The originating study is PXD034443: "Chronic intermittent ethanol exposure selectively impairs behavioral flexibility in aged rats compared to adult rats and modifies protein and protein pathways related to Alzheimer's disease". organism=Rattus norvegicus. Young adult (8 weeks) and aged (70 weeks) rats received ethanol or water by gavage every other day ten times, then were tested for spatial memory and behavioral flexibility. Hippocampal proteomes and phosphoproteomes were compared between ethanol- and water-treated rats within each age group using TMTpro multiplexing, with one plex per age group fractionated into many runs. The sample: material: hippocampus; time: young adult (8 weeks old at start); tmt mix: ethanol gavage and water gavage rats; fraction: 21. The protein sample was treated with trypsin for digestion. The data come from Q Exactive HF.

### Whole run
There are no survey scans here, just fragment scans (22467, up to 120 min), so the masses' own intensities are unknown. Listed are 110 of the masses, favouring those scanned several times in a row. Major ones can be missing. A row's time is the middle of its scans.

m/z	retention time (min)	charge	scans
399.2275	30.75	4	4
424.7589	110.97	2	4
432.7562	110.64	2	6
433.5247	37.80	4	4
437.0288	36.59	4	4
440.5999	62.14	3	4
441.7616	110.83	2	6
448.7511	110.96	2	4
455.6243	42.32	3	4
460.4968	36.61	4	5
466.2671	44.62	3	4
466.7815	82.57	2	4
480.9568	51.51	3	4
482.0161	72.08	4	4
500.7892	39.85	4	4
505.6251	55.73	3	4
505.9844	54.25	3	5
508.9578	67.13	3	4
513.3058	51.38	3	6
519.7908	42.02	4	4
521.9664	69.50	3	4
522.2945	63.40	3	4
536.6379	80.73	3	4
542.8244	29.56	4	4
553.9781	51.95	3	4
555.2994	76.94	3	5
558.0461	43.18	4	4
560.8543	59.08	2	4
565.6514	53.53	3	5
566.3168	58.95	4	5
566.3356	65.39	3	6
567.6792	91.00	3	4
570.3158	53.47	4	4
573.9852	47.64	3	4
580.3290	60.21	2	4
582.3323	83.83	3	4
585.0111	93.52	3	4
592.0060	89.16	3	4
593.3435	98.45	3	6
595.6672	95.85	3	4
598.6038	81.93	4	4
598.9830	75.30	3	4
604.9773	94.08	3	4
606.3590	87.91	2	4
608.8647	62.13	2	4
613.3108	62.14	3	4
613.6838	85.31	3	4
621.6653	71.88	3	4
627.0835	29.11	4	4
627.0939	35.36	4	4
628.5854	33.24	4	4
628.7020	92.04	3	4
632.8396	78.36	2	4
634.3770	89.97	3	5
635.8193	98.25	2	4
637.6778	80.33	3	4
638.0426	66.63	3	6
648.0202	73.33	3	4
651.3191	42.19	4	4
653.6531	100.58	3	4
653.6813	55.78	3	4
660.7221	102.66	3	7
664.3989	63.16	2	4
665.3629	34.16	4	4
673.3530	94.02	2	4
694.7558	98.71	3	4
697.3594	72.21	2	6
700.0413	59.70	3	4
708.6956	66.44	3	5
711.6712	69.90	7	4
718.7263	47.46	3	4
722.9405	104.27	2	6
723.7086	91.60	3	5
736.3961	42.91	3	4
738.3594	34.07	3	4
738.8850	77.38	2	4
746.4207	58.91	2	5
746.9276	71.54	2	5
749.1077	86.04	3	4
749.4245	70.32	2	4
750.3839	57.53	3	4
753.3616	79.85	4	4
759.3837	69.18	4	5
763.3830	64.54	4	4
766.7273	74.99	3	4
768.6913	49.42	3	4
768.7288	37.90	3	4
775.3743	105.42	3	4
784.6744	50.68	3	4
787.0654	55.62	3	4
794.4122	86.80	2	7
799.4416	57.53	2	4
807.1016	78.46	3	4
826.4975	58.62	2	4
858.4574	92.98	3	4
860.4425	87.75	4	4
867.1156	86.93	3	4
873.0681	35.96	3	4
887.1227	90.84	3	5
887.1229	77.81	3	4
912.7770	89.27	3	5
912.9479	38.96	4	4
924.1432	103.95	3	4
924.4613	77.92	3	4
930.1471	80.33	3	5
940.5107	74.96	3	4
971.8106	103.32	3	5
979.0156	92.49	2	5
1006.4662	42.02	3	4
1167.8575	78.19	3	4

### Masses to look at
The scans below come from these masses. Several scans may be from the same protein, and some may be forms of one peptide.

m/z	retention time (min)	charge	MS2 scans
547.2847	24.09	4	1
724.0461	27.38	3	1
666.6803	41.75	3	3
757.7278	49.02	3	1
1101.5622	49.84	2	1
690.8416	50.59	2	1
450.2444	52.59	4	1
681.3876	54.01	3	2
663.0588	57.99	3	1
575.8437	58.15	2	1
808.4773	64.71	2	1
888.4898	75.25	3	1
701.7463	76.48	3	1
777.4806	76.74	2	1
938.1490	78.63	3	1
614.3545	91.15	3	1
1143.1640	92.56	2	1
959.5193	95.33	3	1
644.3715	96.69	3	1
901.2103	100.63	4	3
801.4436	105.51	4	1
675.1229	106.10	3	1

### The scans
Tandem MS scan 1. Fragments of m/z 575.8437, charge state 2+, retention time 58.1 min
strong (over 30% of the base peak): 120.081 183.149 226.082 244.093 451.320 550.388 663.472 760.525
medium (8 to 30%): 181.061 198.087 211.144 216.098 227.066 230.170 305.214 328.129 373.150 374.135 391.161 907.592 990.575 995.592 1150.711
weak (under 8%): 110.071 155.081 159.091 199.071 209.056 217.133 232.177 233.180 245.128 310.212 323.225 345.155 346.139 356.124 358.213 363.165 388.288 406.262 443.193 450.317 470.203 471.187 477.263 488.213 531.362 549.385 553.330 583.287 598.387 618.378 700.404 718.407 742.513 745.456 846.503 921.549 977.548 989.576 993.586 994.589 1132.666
Call: QDFPLVK[TMTpro] [almost certain]
Source protein: V-type proton ATPase subunit E 1 (Atp6v1e1, Q6PCU2)
Assignments: 451.320 is y1+, 550.388 is y2+, 663.472 is y3+, 760.525 is y4+, 907.592 is y5+, 244.093 is b2+, 391.161 is b3+, 488.213 is b4+, 742.513 is y4-H2O+, 226.082 is b2-H2O+, 227.066 is b2-NH3+, 373.150 is b3-H2O+, 374.135 is b3-NH3+, 470.203 is b4-H2O+, 471.187 is b4-NH3+, 583.287 is b5-H2O+, 216.098 is a2+, 363.165 is a3+, 183.149 is PL-CO internal, 211.144 is PL internal, 217.133 is FP-CO internal, 245.128 is FP internal, 310.212 is PLV internal, 358.213 is FPL internal, 120.081 is immonium F, 305.214 is tag ion

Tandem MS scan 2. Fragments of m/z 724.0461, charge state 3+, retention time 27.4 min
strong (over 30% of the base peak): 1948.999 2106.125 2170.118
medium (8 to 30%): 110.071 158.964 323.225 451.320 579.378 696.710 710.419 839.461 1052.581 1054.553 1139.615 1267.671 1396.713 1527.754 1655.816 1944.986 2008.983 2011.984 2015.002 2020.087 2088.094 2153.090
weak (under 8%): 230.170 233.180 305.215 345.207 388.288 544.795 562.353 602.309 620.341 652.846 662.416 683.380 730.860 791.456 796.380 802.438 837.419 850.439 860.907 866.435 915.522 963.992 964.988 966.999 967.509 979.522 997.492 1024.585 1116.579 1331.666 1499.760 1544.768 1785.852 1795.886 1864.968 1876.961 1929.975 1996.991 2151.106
Call: [TMTpro]-RM[Oxidation]EELHSQEMQK[TMTpro] [almost certain]
Source protein: Splicing factor proline and glutamine rich (Sfpq, A0ABZ3NND6)
Assignments: 451.320 is y1+, 579.378 is y2+, 710.419 is y3+, 839.461 is y4+, 1054.553 is y6+, 652.846 is y8++, 866.435 is b4+, 979.522 is b5+, 1116.579 is b6+, 602.309 is b7++, 1331.666 is b8+, 730.860 is b9++, 796.380 is b10++, 562.353 is y2-NH3+, 1544.768 is y10-H2O+, 802.438 is b4-CH4SO+, 915.522 is b5-CH4SO+, 1052.581 is b6-CH4SO+, 1139.615 is b7-CH4SO+, 1267.671 is b8-CH4SO+, 1396.713 is b9-CH4SO+, 1527.754 is b10-CH4SO+, 1655.816 is b11-CH4SO+, 2170.118 is parent+, 110.071 is immonium H, 305.215 is tag ion

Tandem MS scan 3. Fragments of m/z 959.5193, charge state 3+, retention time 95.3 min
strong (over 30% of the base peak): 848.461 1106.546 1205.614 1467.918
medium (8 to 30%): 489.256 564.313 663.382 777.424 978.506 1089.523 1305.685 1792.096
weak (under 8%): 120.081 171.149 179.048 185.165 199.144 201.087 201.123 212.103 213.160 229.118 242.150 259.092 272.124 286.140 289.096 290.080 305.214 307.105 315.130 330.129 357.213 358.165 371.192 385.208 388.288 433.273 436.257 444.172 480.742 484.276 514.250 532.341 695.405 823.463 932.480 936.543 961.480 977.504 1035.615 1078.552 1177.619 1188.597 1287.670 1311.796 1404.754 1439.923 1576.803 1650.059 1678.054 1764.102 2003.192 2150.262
Call: not identified

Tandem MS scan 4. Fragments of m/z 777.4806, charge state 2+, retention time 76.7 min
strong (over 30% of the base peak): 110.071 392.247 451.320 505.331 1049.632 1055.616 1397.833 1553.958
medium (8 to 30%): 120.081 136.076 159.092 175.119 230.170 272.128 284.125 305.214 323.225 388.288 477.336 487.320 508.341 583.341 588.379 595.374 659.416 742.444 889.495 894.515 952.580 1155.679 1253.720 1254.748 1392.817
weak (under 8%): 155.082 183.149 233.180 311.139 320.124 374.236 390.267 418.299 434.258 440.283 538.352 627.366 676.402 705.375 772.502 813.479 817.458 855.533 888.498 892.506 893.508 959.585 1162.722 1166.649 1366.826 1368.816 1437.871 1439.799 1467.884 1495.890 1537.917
Call: [TMTpro]-SIPPLFSGK[TMTpro] [almost certain]
Source protein: Sacsin (Sacs, D4A1D3)
Assignments: 451.320 is y1+, 508.341 is y2+, 595.374 is y3+, 742.444 is y4+, 855.533 is y5+, 952.580 is y6+, 1049.632 is y7+, 1162.722 is y8+, 392.247 is b1+, 505.331 is b2+, 959.585 is b6+, 487.320 is b2-H2O+, 477.336 is a2+, 1553.958 is parent+, 120.081 is immonium F, 305.214 is tag ion

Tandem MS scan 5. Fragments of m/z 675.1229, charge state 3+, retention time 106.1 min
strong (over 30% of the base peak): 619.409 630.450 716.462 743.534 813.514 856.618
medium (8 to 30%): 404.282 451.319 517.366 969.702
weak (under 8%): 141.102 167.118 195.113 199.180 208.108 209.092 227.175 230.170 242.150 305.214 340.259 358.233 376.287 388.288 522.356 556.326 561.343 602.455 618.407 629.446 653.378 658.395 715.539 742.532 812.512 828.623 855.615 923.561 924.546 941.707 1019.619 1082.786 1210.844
Call: [TMTpro]-VLLLLLLQPPPAK[TMTpro] [almost certain]
Source protein: 40-kDa huntingtin-associated protein (F8a1, M0RDU0)
Assignments: 451.319 is y1+, 522.356 is y2+, 619.409 is y3+, 716.462 is y4+, 813.514 is y5+, 404.282 is b1+, 517.366 is b2+, 630.450 is b3+, 743.534 is b4+, 856.618 is b5+, 969.702 is b6+, 1082.786 is b7+, 1210.844 is b8+, 924.546 is y6-NH3+, 376.287 is a1+, 602.455 is a3+, 715.539 is a4+, 828.623 is a5+, 941.707 is a6+, 167.118 is PP-CO internal, 195.113 is PP internal, 199.180 is LL-CO internal, 227.175 is LL internal, 242.150 is LQ internal, 340.259 is LLL internal, 305.214 is tag ion

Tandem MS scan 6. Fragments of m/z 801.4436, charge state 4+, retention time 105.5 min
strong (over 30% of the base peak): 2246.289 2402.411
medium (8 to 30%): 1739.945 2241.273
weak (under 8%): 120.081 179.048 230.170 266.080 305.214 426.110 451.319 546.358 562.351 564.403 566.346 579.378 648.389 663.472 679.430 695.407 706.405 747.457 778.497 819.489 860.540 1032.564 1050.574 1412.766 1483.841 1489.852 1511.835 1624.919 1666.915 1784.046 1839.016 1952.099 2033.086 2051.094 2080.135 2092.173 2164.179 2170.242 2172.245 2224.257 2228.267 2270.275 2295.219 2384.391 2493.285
Call: [TMTpro]-ETLVIFVADMSRPWTIMESLQK[TMTpro] [highly likely]
Source protein: Cytoplasmic dynein 1 light intermediate chain 2 (Dync1li2, Q62698)
Assignments: 451.319 is y1+, 579.378 is y2+, 648.389 is b3+, 747.457 is b4+, 860.540 is b5+, 1666.915 is b12+, 2051.094 is b15+, 2164.179 is b16+, 2295.219 is b17+, 562.351 is y2-NH3+, 2033.086 is b15-H2O+, 2493.285 is b19-H2O+, 120.081 is immonium F, 305.214 is tag ion

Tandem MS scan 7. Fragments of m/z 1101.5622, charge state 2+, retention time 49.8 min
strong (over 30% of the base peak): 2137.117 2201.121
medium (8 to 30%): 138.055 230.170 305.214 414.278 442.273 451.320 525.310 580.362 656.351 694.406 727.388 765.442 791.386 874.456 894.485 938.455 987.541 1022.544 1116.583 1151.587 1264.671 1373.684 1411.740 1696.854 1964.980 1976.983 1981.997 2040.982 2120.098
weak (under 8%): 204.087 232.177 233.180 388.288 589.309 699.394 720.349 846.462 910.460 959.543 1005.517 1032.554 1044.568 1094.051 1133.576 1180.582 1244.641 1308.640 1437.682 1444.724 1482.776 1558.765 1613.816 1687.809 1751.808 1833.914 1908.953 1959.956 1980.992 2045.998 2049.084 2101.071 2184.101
Call: [TMTpro]-HM[Oxidation]MAFIEQEANEK[TMTpro] [almost certain]
Source protein: V-type proton ATPase subunit E 1 (Atp6v1e1, Q6PCU2)
Assignments: 451.320 is y1+, 580.362 is y2+, 694.406 is y3+, 765.442 is y4+, 894.485 is y5+, 1022.544 is y6+, 1151.587 is y7+, 1264.671 is y8+, 1411.740 is y9+, 1482.776 is y10+, 1613.816 is y11+, 442.273 is b1+, 589.309 is b2+, 720.349 is b3+, 791.386 is b4+, 938.455 is b5+, 1180.582 is b7+, 1308.640 is b8+, 1437.682 is b9+, 1751.808 is b12+, 1005.517 is y6-NH3+, 1133.576 is y7-H2O+, 1696.854 is y12-CH4SO+, 525.310 is b2-CH4SO+, 656.351 is b3-CH4SO+, 727.388 is b4-CH4SO+, 874.456 is b5-CH4SO+, 987.541 is b6-CH4SO+, 1116.583 is b7-CH4SO+, 1244.641 is b8-CH4SO+, 1373.684 is b9-CH4SO+, 1444.724 is b10-CH4SO+, 1558.765 is b11-CH4SO+, 1687.809 is b12-CH4SO+, 414.278 is a1+, 910.460 is a5+, 305.214 is tag ion

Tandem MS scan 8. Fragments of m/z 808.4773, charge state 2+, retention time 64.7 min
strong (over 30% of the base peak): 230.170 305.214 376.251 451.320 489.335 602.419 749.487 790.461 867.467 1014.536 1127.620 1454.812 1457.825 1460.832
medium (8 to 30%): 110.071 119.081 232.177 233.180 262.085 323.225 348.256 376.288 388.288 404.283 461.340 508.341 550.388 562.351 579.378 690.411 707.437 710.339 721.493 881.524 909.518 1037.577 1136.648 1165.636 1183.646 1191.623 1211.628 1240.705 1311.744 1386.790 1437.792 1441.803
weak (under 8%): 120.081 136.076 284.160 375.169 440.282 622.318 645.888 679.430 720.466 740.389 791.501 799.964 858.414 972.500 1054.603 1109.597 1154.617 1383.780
Call: [TMTpro]-AILFC[Carbamidomethyl]QQK[TMTpro] [almost certain]
Source protein: tRNA N6-adenosine threonylcarbamoyltransferase, mitochondrial (Osgepl1, Q4V7F3)
Assignments: 451.320 is y1+, 579.378 is y2+, 707.437 is y3+, 867.467 is y4+, 1014.536 is y5+, 1127.620 is y6+, 1240.705 is y7+, 376.251 is b1+, 489.335 is b2+, 602.419 is b3+, 749.487 is b4+, 909.518 is b5+, 1037.577 is b6+, 1165.636 is b7+, 562.351 is y2-NH3+, 690.411 is y3-NH3+, 348.256 is a1+, 461.340 is a2+, 721.493 is a4+, 881.524 is a5+, 799.964 is parent-NH3++, 120.081 is immonium F, 305.214 is tag ion

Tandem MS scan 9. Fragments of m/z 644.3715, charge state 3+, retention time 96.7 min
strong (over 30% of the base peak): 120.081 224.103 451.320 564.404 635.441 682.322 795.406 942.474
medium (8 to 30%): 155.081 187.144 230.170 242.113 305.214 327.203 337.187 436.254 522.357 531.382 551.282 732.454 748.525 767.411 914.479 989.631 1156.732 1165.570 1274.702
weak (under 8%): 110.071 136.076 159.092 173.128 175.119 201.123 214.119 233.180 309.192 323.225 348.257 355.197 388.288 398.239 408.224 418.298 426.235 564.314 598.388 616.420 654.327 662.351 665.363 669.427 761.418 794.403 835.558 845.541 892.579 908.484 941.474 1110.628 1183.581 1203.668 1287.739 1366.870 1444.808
Call: [TMTpro]-MDMLFPGSIALK[TMTpro] [almost certain]
Source protein: Microtubule-associated protein RP/EB family member 1 (Mapre1, Q66HR2)
Assignments: 451.320 is y1+, 564.404 is y2+, 635.441 is y3+, 748.525 is y4+, 835.558 is y5+, 892.579 is y6+, 989.631 is y7+, 436.254 is b1+, 551.282 is b2+, 682.322 is b3+, 795.406 is b4+, 942.474 is b5+, 1183.581 is b8+, 1165.570 is b8-H2O+, 654.327 is a3+, 767.411 is a4+, 914.479 is a5+, 155.081 is PG internal, 173.128 is SI-CO internal, 201.123 is SI internal, 224.103 is PGS-H2O internal, 242.113 is PGS internal, 355.197 is PGSI internal, 426.235 is PGSIA internal, 120.081 is immonium F, 305.214 is tag ion

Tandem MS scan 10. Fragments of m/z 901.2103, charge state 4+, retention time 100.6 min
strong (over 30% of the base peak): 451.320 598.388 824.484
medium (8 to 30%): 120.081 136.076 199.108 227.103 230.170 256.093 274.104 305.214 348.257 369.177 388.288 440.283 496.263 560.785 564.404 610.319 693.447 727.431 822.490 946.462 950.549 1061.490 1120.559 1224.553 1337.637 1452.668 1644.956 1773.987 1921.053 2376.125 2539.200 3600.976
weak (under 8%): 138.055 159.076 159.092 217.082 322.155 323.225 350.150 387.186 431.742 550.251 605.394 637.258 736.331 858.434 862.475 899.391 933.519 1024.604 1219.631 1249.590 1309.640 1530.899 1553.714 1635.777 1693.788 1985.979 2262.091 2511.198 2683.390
Call: [TMTpro]-DDSYRPIVDYIDTQFENYLQEELK[TMTpro] [highly likely]
Source protein: Septin (Septin8, A0A0G2K7G7)
Assignments: 451.320 is y1+, 564.404 is y2+, 693.447 is y3+, 822.490 is y4+, 950.549 is y5+, 1985.979 is b14+, 2262.091 is b16+, 2376.125 is b17+, 2539.200 is b18+, 933.519 is y5-NH3+, 2511.198 is a18+, 120.081 is immonium F, 136.076 is immonium Y, 305.214 is tag ion

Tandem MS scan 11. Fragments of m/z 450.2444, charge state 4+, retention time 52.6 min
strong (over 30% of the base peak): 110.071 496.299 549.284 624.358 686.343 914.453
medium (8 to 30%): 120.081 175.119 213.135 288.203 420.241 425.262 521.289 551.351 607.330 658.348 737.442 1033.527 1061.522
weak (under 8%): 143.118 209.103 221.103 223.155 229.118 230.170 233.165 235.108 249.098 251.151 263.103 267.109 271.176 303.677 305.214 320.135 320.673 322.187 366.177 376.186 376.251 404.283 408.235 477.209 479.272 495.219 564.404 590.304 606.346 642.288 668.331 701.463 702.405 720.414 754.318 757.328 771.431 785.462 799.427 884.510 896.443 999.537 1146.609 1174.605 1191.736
Call: [TMTpro]-DEHLDFIQAHLR [almost certain]
Source protein: Cytoplasmic dynein 1 light intermediate chain 2 (Dync1li2, Q62698)
Assignments: 175.119 is y1+, 288.203 is y2+, 425.262 is y3+, 213.135 is y3++, 496.299 is y4+, 624.358 is y5+, 737.442 is y6+, 884.510 is y7+, 999.537 is y8+, 420.241 is b1+, 549.284 is b2+, 686.343 is b3+, 799.427 is b4+, 914.453 is b5+, 1061.522 is b6+, 1174.605 is b7+, 271.176 is y2-NH3+, 408.235 is y3-NH3+, 479.272 is y4-NH3+, 607.330 is y5-NH3+, 720.414 is y6-NH3+, 668.331 is b3-H2O+, 896.443 is b5-H2O+, 521.289 is a2+, 658.348 is a3+, 771.431 is a4+, 1033.527 is a6+, 1146.609 is a7+, 209.103 is AH internal, 223.155 is HL-CO internal, 229.118 is LD internal, 235.108 is DF-CO internal, 249.098 is EH-H2O internal, 251.151 is HL internal, 263.103 is DF internal, 267.109 is EH internal, 322.187 is AHL internal, 366.177 is HLD internal, 376.186 is LDF internal, 495.219 is EHLD internal, 110.071 is immonium H, 120.081 is immonium F, 305.214 is tag ion

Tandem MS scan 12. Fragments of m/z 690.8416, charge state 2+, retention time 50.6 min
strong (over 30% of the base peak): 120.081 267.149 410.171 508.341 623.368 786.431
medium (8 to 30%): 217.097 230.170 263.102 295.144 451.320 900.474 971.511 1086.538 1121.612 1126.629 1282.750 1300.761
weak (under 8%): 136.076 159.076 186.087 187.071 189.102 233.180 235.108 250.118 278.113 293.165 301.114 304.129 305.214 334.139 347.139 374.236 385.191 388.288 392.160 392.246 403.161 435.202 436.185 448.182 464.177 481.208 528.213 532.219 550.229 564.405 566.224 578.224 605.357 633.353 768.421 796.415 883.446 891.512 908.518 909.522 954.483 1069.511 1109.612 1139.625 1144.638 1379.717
Call: FFDANYDGK[TMTpro] [almost certain]
Source protein: Microtubule-associated protein RP/EB family member 1 (Mapre1, Q66HR2) (or a close relative)
Assignments: 451.320 is y1+, 508.341 is y2+, 623.368 is y3+, 786.431 is y4+, 900.474 is y5+, 971.511 is y6+, 1086.538 is y7+, 295.144 is b2+, 410.171 is b3+, 481.208 is b4+, 605.357 is y3-H2O+, 768.421 is y4-H2O+, 883.446 is y5-NH3+, 954.483 is y6-NH3+, 1069.511 is y7-NH3+, 392.160 is b3-H2O+, 578.224 is b5-NH3+, 267.149 is a2+, 159.076 is DA-CO internal, 186.087 is AN internal, 187.071 is DA internal, 235.108 is FD-CO internal, 250.118 is NY-CO internal, 263.102 is FD internal, 278.113 is NY internal, 301.114 is DAN internal, 334.139 is FDA internal, 448.182 is FDAN internal, 464.177 is DANY internal, 120.081 is immonium F, 136.076 is immonium Y, 305.214 is tag ion

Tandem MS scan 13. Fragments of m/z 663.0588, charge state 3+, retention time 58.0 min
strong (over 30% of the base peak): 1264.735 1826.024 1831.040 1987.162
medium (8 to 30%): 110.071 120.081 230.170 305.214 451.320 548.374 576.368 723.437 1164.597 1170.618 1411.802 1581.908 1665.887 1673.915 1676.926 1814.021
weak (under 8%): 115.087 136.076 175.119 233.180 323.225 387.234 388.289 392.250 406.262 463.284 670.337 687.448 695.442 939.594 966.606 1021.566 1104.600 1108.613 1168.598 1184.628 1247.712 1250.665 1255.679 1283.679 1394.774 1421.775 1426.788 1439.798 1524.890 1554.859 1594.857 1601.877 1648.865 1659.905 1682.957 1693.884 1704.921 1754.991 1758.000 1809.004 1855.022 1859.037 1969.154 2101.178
Call: [TMTpro]-TGIFPSNYVRPK[TMTpro] [almost certain]
Source protein: Intersectin 2 (Itsn2, A0A8I6A8K6)
Assignments: 451.320 is y1+, 548.374 is y2+, 966.606 is y5+, 1264.735 is y8+, 1411.802 is y9+, 1524.890 is y10+, 1581.908 is y11+, 406.262 is b1+, 463.284 is b2+, 576.368 is b3+, 723.437 is b4+, 1021.566 is b7+, 1184.628 is b8+, 1439.798 is b10+, 687.448 is y3-NH3+, 1247.712 is y8-NH3+, 1394.774 is y9-NH3+, 1421.775 is b10-H2O+, 695.442 is a4+, 1987.162 is parent+, 120.081 is immonium F, 136.076 is immonium Y, 305.214 is tag ion

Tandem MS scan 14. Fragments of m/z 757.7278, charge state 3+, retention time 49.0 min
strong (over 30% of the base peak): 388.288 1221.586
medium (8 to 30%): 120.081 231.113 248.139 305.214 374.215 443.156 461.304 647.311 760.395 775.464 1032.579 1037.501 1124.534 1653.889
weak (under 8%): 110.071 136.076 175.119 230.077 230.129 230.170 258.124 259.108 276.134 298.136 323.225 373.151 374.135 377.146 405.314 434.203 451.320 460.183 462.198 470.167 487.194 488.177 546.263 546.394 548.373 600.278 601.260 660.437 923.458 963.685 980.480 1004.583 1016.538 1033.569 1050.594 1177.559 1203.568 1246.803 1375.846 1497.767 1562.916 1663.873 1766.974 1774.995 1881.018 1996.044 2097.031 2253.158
Call: QFDNLK[TMTpro]PSGGYITGDQAR [almost certain]
Source protein: Intersectin 2 (Itsn2, A0A8I6A8K6)
Assignments: 175.119 is y1+, 374.215 is y3+, 546.263 is y5+, 647.311 is y6+, 760.395 is y7+, 923.458 is y8+, 980.480 is y9+, 1037.501 is y10+, 1124.534 is y11+, 1221.586 is y12+, 1653.889 is y13+, 1766.974 is y14+, 1881.018 is y15+, 1996.044 is y16+, 276.134 is b2+, 1050.594 is b6+, 1203.568 is y12-H2O+, 258.124 is b2-H2O+, 259.108 is b2-NH3+, 373.151 is b3-H2O+, 374.135 is b3-NH3+, 487.194 is b4-H2O+, 488.177 is b4-NH3+, 600.278 is b5-H2O+, 601.260 is b5-NH3+, 1032.579 is b6-H2O+, 1033.569 is b6-NH3+, 248.139 is a2+, 230.077 is DN internal, 377.146 is FDN internal, 462.198 is PSGGY internal, 546.394 is LK[TMTpro] internal, 660.437 is NLK[TMTpro] internal, 775.464 is DNLK[TMTpro] internal, 120.081 is immonium F, 136.076 is immonium Y, 305.214 is tag ion

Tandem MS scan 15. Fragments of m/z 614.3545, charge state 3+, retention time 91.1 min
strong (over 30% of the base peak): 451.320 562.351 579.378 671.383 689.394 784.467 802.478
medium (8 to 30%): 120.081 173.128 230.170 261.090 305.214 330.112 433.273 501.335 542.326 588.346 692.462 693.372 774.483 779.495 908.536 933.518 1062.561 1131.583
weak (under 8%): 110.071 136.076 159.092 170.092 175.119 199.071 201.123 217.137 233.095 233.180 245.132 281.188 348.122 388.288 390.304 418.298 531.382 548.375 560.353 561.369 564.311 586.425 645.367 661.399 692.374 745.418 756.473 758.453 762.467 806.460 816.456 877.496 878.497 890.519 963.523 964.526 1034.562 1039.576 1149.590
Compared with scan 6, the neutral mass is about 1361.70 Da lighter. The peaks in common include that scan's y1+ and y2+. Moved by the same mass: that scan's b15+ to 689.394 (b3+ here), b16+ to 802.478 (b4+ here), b17+ to 933.518 (b5+ here).
Call: [TMTpro]-PWTIMESLQK[TMTpro] [almost certain]
Source protein: Cytoplasmic dynein 1 light intermediate chain 2 (Dync1li2, Q62698)
Assignments: 451.320 is y1+, 579.378 is y2+, 692.462 is y3+, 779.495 is y4+, 908.536 is y5+, 1039.576 is y6+, 588.346 is b2+, 689.394 is b3+, 802.478 is b4+, 933.518 is b5+, 1062.561 is b6+, 1149.590 is b7+, 561.369 is y2-H2O+, 562.351 is y2-NH3+, 762.467 is y4-NH3+, 890.519 is y5-H2O+, 671.383 is b3-H2O+, 784.467 is b4-H2O+, 1131.583 is b7-H2O+, 560.353 is a2+, 661.399 is a3+, 774.483 is a4+, 1034.562 is a6+, 173.128 is SL-CO internal, 201.123 is SL internal, 217.137 is IM-CO internal, 233.095 is ME-CO internal, 245.132 is IM internal, 261.090 is ME internal, 330.112 is MES-H2O internal, 348.122 is MES internal, 159.092 is immonium W, 305.214 is tag ion

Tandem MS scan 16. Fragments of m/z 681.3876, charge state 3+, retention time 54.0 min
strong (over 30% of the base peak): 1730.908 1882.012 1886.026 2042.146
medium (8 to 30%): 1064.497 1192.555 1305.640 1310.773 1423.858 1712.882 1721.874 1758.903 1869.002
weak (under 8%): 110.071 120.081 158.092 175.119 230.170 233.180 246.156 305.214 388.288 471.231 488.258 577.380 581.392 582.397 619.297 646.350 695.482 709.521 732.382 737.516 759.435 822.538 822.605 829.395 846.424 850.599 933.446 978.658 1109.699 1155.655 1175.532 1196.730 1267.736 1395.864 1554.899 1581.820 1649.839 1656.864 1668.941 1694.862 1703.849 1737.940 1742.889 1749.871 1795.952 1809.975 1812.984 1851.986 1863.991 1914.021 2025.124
Call: [TMTpro]-K[TMTpro]IQMSNLMNQAR [almost certain]
Source protein: V-type proton ATPase subunit E 1 (Atp6v1e1, Q6PCU2)
Assignments: 175.119 is y1+, 246.156 is y2+, 488.258 is y4+, 619.297 is y5+, 732.382 is y6+, 846.424 is y7+, 1064.497 is y9+, 1192.555 is y10+, 1305.640 is y11+, 737.516 is b1+, 850.599 is b2+, 978.658 is b3+, 1109.699 is b4+, 1196.730 is b5+, 1310.773 is b6+, 1423.858 is b7+, 1554.899 is b8+, 1668.941 is b9+, 158.092 is y1-NH3+, 471.231 is y4-NH3+, 829.395 is y7-NH3+, 1175.532 is y10-NH3+, 709.521 is a1+, 822.605 is a2+, 1395.864 is a7+, 2042.146 is parent+, 305.214 is tag ion

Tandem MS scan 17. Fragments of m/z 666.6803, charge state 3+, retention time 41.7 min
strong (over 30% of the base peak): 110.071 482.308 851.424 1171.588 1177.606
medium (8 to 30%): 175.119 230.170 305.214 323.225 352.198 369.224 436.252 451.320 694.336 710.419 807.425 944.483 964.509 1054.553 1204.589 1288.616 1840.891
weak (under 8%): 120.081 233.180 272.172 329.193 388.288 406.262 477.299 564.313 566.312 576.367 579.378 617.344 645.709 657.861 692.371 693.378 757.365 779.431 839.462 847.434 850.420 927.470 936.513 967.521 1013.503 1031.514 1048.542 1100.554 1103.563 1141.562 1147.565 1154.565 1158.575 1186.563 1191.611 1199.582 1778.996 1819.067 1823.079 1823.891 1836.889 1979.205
Against scan 2, this peptide measures about 172.10 Da lighter. Shared peaks include scan 2's y1+, y2+, y3+, y4+ and y6+. Moved by the same mass: scan 2's b4+ to 694.336 (b3+ here), b5+ to 807.425 (b4+ here), b6+ to 944.483 (b5+ here).
Call: [TMTpro]-MEELHSQEMQK[TMTpro] [almost certain]
Source protein: Splicing factor proline and glutamine rich (Sfpq, A0ABZ3NND6)
Assignments: 451.320 is y1+, 579.378 is y2+, 710.419 is y3+, 839.462 is y4+, 967.521 is y5+, 1054.553 is y6+, 1191.611 is y7+, 436.252 is b1+, 694.336 is b3+, 807.425 is b4+, 944.483 is b5+, 1031.514 is b6+, 1288.616 is b8+, 1013.503 is b6-H2O+, 1141.562 is b7-H2O+, 779.431 is a4+, 110.071 is immonium H, 305.214 is tag ion
Probably co-isolated: [TMTpro]-TAVC[Carbamidomethyl]DIPPR (2+), giving 175.119 is y1+, 272.172 is y2+, 369.224 is y3+, 477.299 is b2+, 482.308 is y4+, 576.367 is b3+, 757.365 is y6+, 851.424 is b5+, 927.470 is y8+, 964.509 is b6+

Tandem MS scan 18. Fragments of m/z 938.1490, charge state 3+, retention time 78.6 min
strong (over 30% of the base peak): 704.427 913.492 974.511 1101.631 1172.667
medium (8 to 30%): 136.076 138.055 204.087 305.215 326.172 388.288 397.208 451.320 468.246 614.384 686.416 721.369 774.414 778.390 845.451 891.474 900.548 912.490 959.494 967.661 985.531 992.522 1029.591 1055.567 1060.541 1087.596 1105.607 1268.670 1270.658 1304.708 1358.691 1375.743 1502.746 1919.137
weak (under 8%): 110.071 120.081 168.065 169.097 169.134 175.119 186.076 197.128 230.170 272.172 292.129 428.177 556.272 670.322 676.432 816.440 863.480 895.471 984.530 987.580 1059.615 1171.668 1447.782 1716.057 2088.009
Call: [TMTpro]-SVDDGITLYQENITNAC[Carbamidomethyl]YK[TMTpro] [almost certain]
Source protein: Sacsin (Sacs, D4A1D3)
Assignments: 451.320 is y1+, 614.384 is y2+, 774.414 is y3+, 845.451 is y4+, 959.494 is y5+, 1060.541 is y6+, 721.369 is b4+, 778.390 is b5+, 891.474 is b6+, 992.522 is b7+, 1105.607 is b8+, 1268.670 is b9+, 974.511 is b7-H2O+, 1087.596 is b8-H2O+, 863.480 is a6+, 136.076 is immonium Y, 305.215 is tag ion

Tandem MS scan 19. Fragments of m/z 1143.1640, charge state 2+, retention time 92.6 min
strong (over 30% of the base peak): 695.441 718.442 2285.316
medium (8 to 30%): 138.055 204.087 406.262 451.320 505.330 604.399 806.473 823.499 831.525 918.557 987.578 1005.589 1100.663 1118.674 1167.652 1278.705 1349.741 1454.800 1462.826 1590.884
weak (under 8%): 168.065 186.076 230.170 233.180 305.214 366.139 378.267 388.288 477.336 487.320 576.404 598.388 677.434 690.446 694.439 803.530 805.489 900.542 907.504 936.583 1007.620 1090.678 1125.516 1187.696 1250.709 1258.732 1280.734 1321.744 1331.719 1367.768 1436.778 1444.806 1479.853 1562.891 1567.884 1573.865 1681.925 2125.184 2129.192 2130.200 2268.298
Call: [TMTpro]-TVVNISSLC[Carbamidomethyl]ALQPFK[TMTpro] [almost certain]
Source protein: Sepiapterin reductase (Spr, P18297)
Assignments: 451.320 is y1+, 598.388 is y2+, 695.441 is y3+, 823.499 is y4+, 936.583 is y5+, 1007.620 is y6+, 1167.652 is y7+, 1280.734 is y8+, 1367.768 is y9+, 1454.800 is y10+, 1567.884 is y11+, 1681.925 is y12+, 406.262 is b1+, 505.330 is b2+, 604.399 is b3+, 718.442 is b4+, 831.525 is b5+, 918.557 is b6+, 1005.589 is b7+, 1118.674 is b8+, 1278.705 is b9+, 1349.741 is b10+, 1462.826 is b11+, 1590.884 is b12+, 677.434 is y3-H2O+, 805.489 is y4-H2O+, 806.473 is y4-NH3+, 1436.778 is y10-H2O+, 487.320 is b2-H2O+, 900.542 is b6-H2O+, 987.578 is b7-H2O+, 1100.663 is b8-H2O+, 1331.719 is b10-H2O+, 1444.806 is b11-H2O+, 1573.865 is b12-NH3+, 378.267 is a1+, 477.336 is a2+, 576.404 is a3+, 690.446 is a4+, 803.530 is a5+, 1090.678 is a8+, 1250.709 is a9+, 1321.744 is a10+, 1562.891 is a12+, 2285.316 is parent+, 305.214 is tag ion

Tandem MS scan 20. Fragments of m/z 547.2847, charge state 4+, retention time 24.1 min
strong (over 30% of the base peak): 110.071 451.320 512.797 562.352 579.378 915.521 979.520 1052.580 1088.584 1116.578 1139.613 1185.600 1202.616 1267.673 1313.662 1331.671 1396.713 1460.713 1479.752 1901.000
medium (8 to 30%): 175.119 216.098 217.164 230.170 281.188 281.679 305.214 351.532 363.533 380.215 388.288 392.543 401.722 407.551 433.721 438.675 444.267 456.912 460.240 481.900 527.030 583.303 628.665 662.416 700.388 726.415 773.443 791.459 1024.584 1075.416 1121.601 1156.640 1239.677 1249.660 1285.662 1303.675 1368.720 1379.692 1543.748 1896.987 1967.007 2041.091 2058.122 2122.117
Relative to scan 2, this peptide measures about 15.99 Da heavier. The peaks in common include that scan's b5+, b6+, b8+, y1+ and y2+. Moved by the same mass: scan 2's y3+ to 726.415.
Call: [TMTpro]-RM[Oxidation]EELHSQEM[Oxidation]QK[TMTpro] [almost certain]
Source protein: Splicing factor proline and glutamine rich (Sfpq, A0ABZ3NND6)
Assignments: 451.320 is y1+, 579.378 is y2+, 726.415 is y3+, 433.721 is b4++, 979.520 is b5+, 1116.578 is b6+, 1331.671 is b8+, 1460.713 is b9+, 562.352 is y2-NH3+, 281.679 is y2-NH3++, 662.416 is y3-CH4SO+, 791.459 is y4-CH4SO+, 1303.675 is y8-NH3+, 915.521 is b5-CH4SO+, 1052.580 is b6-CH4SO+, 1139.613 is b7-CH4SO+, 1185.600 is b7-H2O+, 1267.673 is b8-CH4SO+, 1313.662 is b8-H2O+, 1396.713 is b9-CH4SO+, 1543.748 is b10-CH4SO+, 1088.584 is a6+, 110.071 is immonium H, 305.214 is tag ion

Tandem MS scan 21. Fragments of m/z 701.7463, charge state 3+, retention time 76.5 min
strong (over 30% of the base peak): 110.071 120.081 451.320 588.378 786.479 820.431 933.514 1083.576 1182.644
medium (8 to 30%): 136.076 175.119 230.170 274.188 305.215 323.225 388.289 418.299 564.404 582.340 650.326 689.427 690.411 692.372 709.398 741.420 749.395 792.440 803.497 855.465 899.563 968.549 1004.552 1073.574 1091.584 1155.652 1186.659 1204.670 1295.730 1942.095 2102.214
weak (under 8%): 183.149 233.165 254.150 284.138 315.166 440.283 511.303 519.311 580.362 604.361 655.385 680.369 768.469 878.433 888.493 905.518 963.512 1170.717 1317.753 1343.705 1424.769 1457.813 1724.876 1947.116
Call: [TMTpro]-LC[Carbamidomethyl]NQIASLLPTHK[TMTpro] [almost certain]
Source protein: Sacsin (Sacs, D4A1D3)
Assignments: 451.320 is y1+, 588.378 is y2+, 689.427 is y3+, 786.479 is y4+, 899.563 is y5+, 1170.717 is y8+, 418.299 is b1+, 692.372 is b3+, 820.431 is b4+, 933.514 is b5+, 1004.552 is b6+, 1091.584 is b7+, 1204.670 is b8+, 1317.753 is b9+, 768.469 is y4-H2O+, 1073.574 is b7-H2O+, 1186.659 is b8-H2O+, 792.440 is a4+, 905.518 is a5+, 110.071 is immonium H, 305.215 is tag ion

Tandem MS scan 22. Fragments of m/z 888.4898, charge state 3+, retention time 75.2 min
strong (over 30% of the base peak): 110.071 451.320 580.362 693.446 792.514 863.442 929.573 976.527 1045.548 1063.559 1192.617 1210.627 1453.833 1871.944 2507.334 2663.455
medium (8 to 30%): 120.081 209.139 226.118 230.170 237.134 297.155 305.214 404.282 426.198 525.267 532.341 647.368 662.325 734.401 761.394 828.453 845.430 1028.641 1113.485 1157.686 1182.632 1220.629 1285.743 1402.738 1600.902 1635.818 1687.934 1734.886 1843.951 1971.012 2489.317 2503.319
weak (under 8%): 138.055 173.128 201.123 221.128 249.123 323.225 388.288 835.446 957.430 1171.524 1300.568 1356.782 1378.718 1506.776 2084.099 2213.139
Call: [TMTpro]-VQDSEISFPAGAEVHVLEK[TMTpro] [almost certain]
Source protein: SH3 and PX domains 2A (Sh3pxd2a, A0ABK0LP68)
Assignments: 451.320 is y1+, 580.362 is y2+, 693.446 is y3+, 792.514 is y4+, 929.573 is y5+, 1028.641 is y6+, 1157.686 is y7+, 1285.743 is y9+, 1356.782 is y10+, 1453.833 is y11+, 1600.902 is y12+, 1687.934 is y13+, 404.282 is b1+, 532.341 is b2+, 647.368 is b3+, 734.401 is b4+, 863.442 is b5+, 976.527 is b6+, 1063.559 is b7+, 1210.627 is b8+, 1378.718 is b10+, 1506.776 is b12+, 1635.818 is b13+, 1734.886 is b14+, 1871.944 is b15+, 1971.012 is b16+, 2084.099 is b17+, 2213.139 is b18+, 845.430 is b5-H2O+, 1045.548 is b7-H2O+, 1192.617 is b8-H2O+, 835.446 is a5+, 1182.632 is a8+, 1843.951 is a15+, 2663.455 is parent+, 173.128 is IS-CO internal, 201.123 is IS internal, 209.139 is VH-CO internal, 226.118 is PAG internal, 237.134 is VH internal, 297.155 is PAGA internal, 426.198 is PAGAE internal, 525.267 is PAGAEV internal, 110.071 is immonium H, 120.081 is immonium F, 305.214 is tag ion

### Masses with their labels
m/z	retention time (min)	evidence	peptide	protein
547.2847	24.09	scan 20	[TMTpro]-RM[Oxidation]EELHSQEM[Oxidation]QK[TMTpro]	Sfpq
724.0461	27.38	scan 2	[TMTpro]-RM[Oxidation]EELHSQEMQK[TMTpro]	Sfpq
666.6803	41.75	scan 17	[TMTpro]-MEELHSQEMQK[TMTpro]	Sfpq
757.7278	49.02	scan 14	QFDNLK[TMTpro]PSGGYITGDQAR	Itsn2
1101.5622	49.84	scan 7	[TMTpro]-HM[Oxidation]MAFIEQEANEK[TMTpro]	Atp6v1e1
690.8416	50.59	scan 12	FFDANYDGK[TMTpro]	Mapre1 (or a close relative)
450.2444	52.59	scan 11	[TMTpro]-DEHLDFIQAHLR	Dync1li2
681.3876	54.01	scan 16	[TMTpro]-K[TMTpro]IQMSNLMNQAR	Atp6v1e1
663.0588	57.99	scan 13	[TMTpro]-TGIFPSNYVRPK[TMTpro]	Itsn2
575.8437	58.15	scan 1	QDFPLVK[TMTpro]	Atp6v1e1
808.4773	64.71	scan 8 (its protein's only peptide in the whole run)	[TMTpro]-AILFC[Carbamidomethyl]QQK[TMTpro]	Osgepl1 (rests on one peptide)
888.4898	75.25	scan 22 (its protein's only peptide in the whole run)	[TMTpro]-VQDSEISFPAGAEVHVLEK[TMTpro]	Sh3pxd2a (rests on one peptide)
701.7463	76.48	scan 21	[TMTpro]-LC[Carbamidomethyl]NQIASLLPTHK[TMTpro]	Sacs
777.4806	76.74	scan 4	[TMTpro]-SIPPLFSGK[TMTpro]	Sacs
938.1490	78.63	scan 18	[TMTpro]-SVDDGITLYQENITNAC[Carbamidomethyl]YK[TMTpro]	Sacs
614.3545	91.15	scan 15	[TMTpro]-PWTIMESLQK[TMTpro]	Dync1li2
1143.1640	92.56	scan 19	[TMTpro]-TVVNISSLC[Carbamidomethyl]ALQPFK[TMTpro]	Spr
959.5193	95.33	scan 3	not assigned	-
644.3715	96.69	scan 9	[TMTpro]-MDMLFPGSIALK[TMTpro]	Mapre1
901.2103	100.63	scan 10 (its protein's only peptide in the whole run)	[TMTpro]-DDSYRPIVDYIDTQFENYLQEELK[TMTpro]	Septin8 (rests on one peptide)
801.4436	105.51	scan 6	[TMTpro]-ETLVIFVADMSRPWTIMESLQK[TMTpro]	Dync1li2
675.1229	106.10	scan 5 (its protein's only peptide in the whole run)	[TMTpro]-VLLLLLLQPPPAK[TMTpro]	F8a1 (rests on one peptide)

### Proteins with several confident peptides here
- Scans 1, 7 and 16: 3 peptides of V-type proton ATPase subunit E 1 (Atp6v1e1, Q6PCU2). These scans cover residues 14-26, 69-80 and 139-145 of its 226 residues.
- Scans 2, 17 and 20: 2 peptides of Splicing factor proline and glutamine rich (Sfpq, A0ABZ3NND6). These scans cover residues 561-572 of its 720 residues.
- Scans 4, 18 and 21: 3 peptides of Sacsin (Sacs, D4A1D3). These scans cover residues 898-910, 2313-2331 and 4285-4293 of its 4590 residues.
- Scans 6, 11 and 15: 3 peptides of Cytoplasmic dynein 1 light intermediate chain 2 (Dync1li2, Q62698). These scans cover residues 130-151 and 248-259 of its 497 residues.
- Scans 9 and 12: 2 peptides of Microtubule-associated protein RP/EB family member 1 (Mapre1, Q66HR2). These scans cover residues 48-59 and 114-122 of its 268 residues. 1 of the peptides could also come from a close relative.
- Scans 13 and 14: 2 peptides of Intersectin 2 (Itsn2, A0A8I6A8K6). These scans cover residues 29-46 and 1045-1056 of its 1716 residues.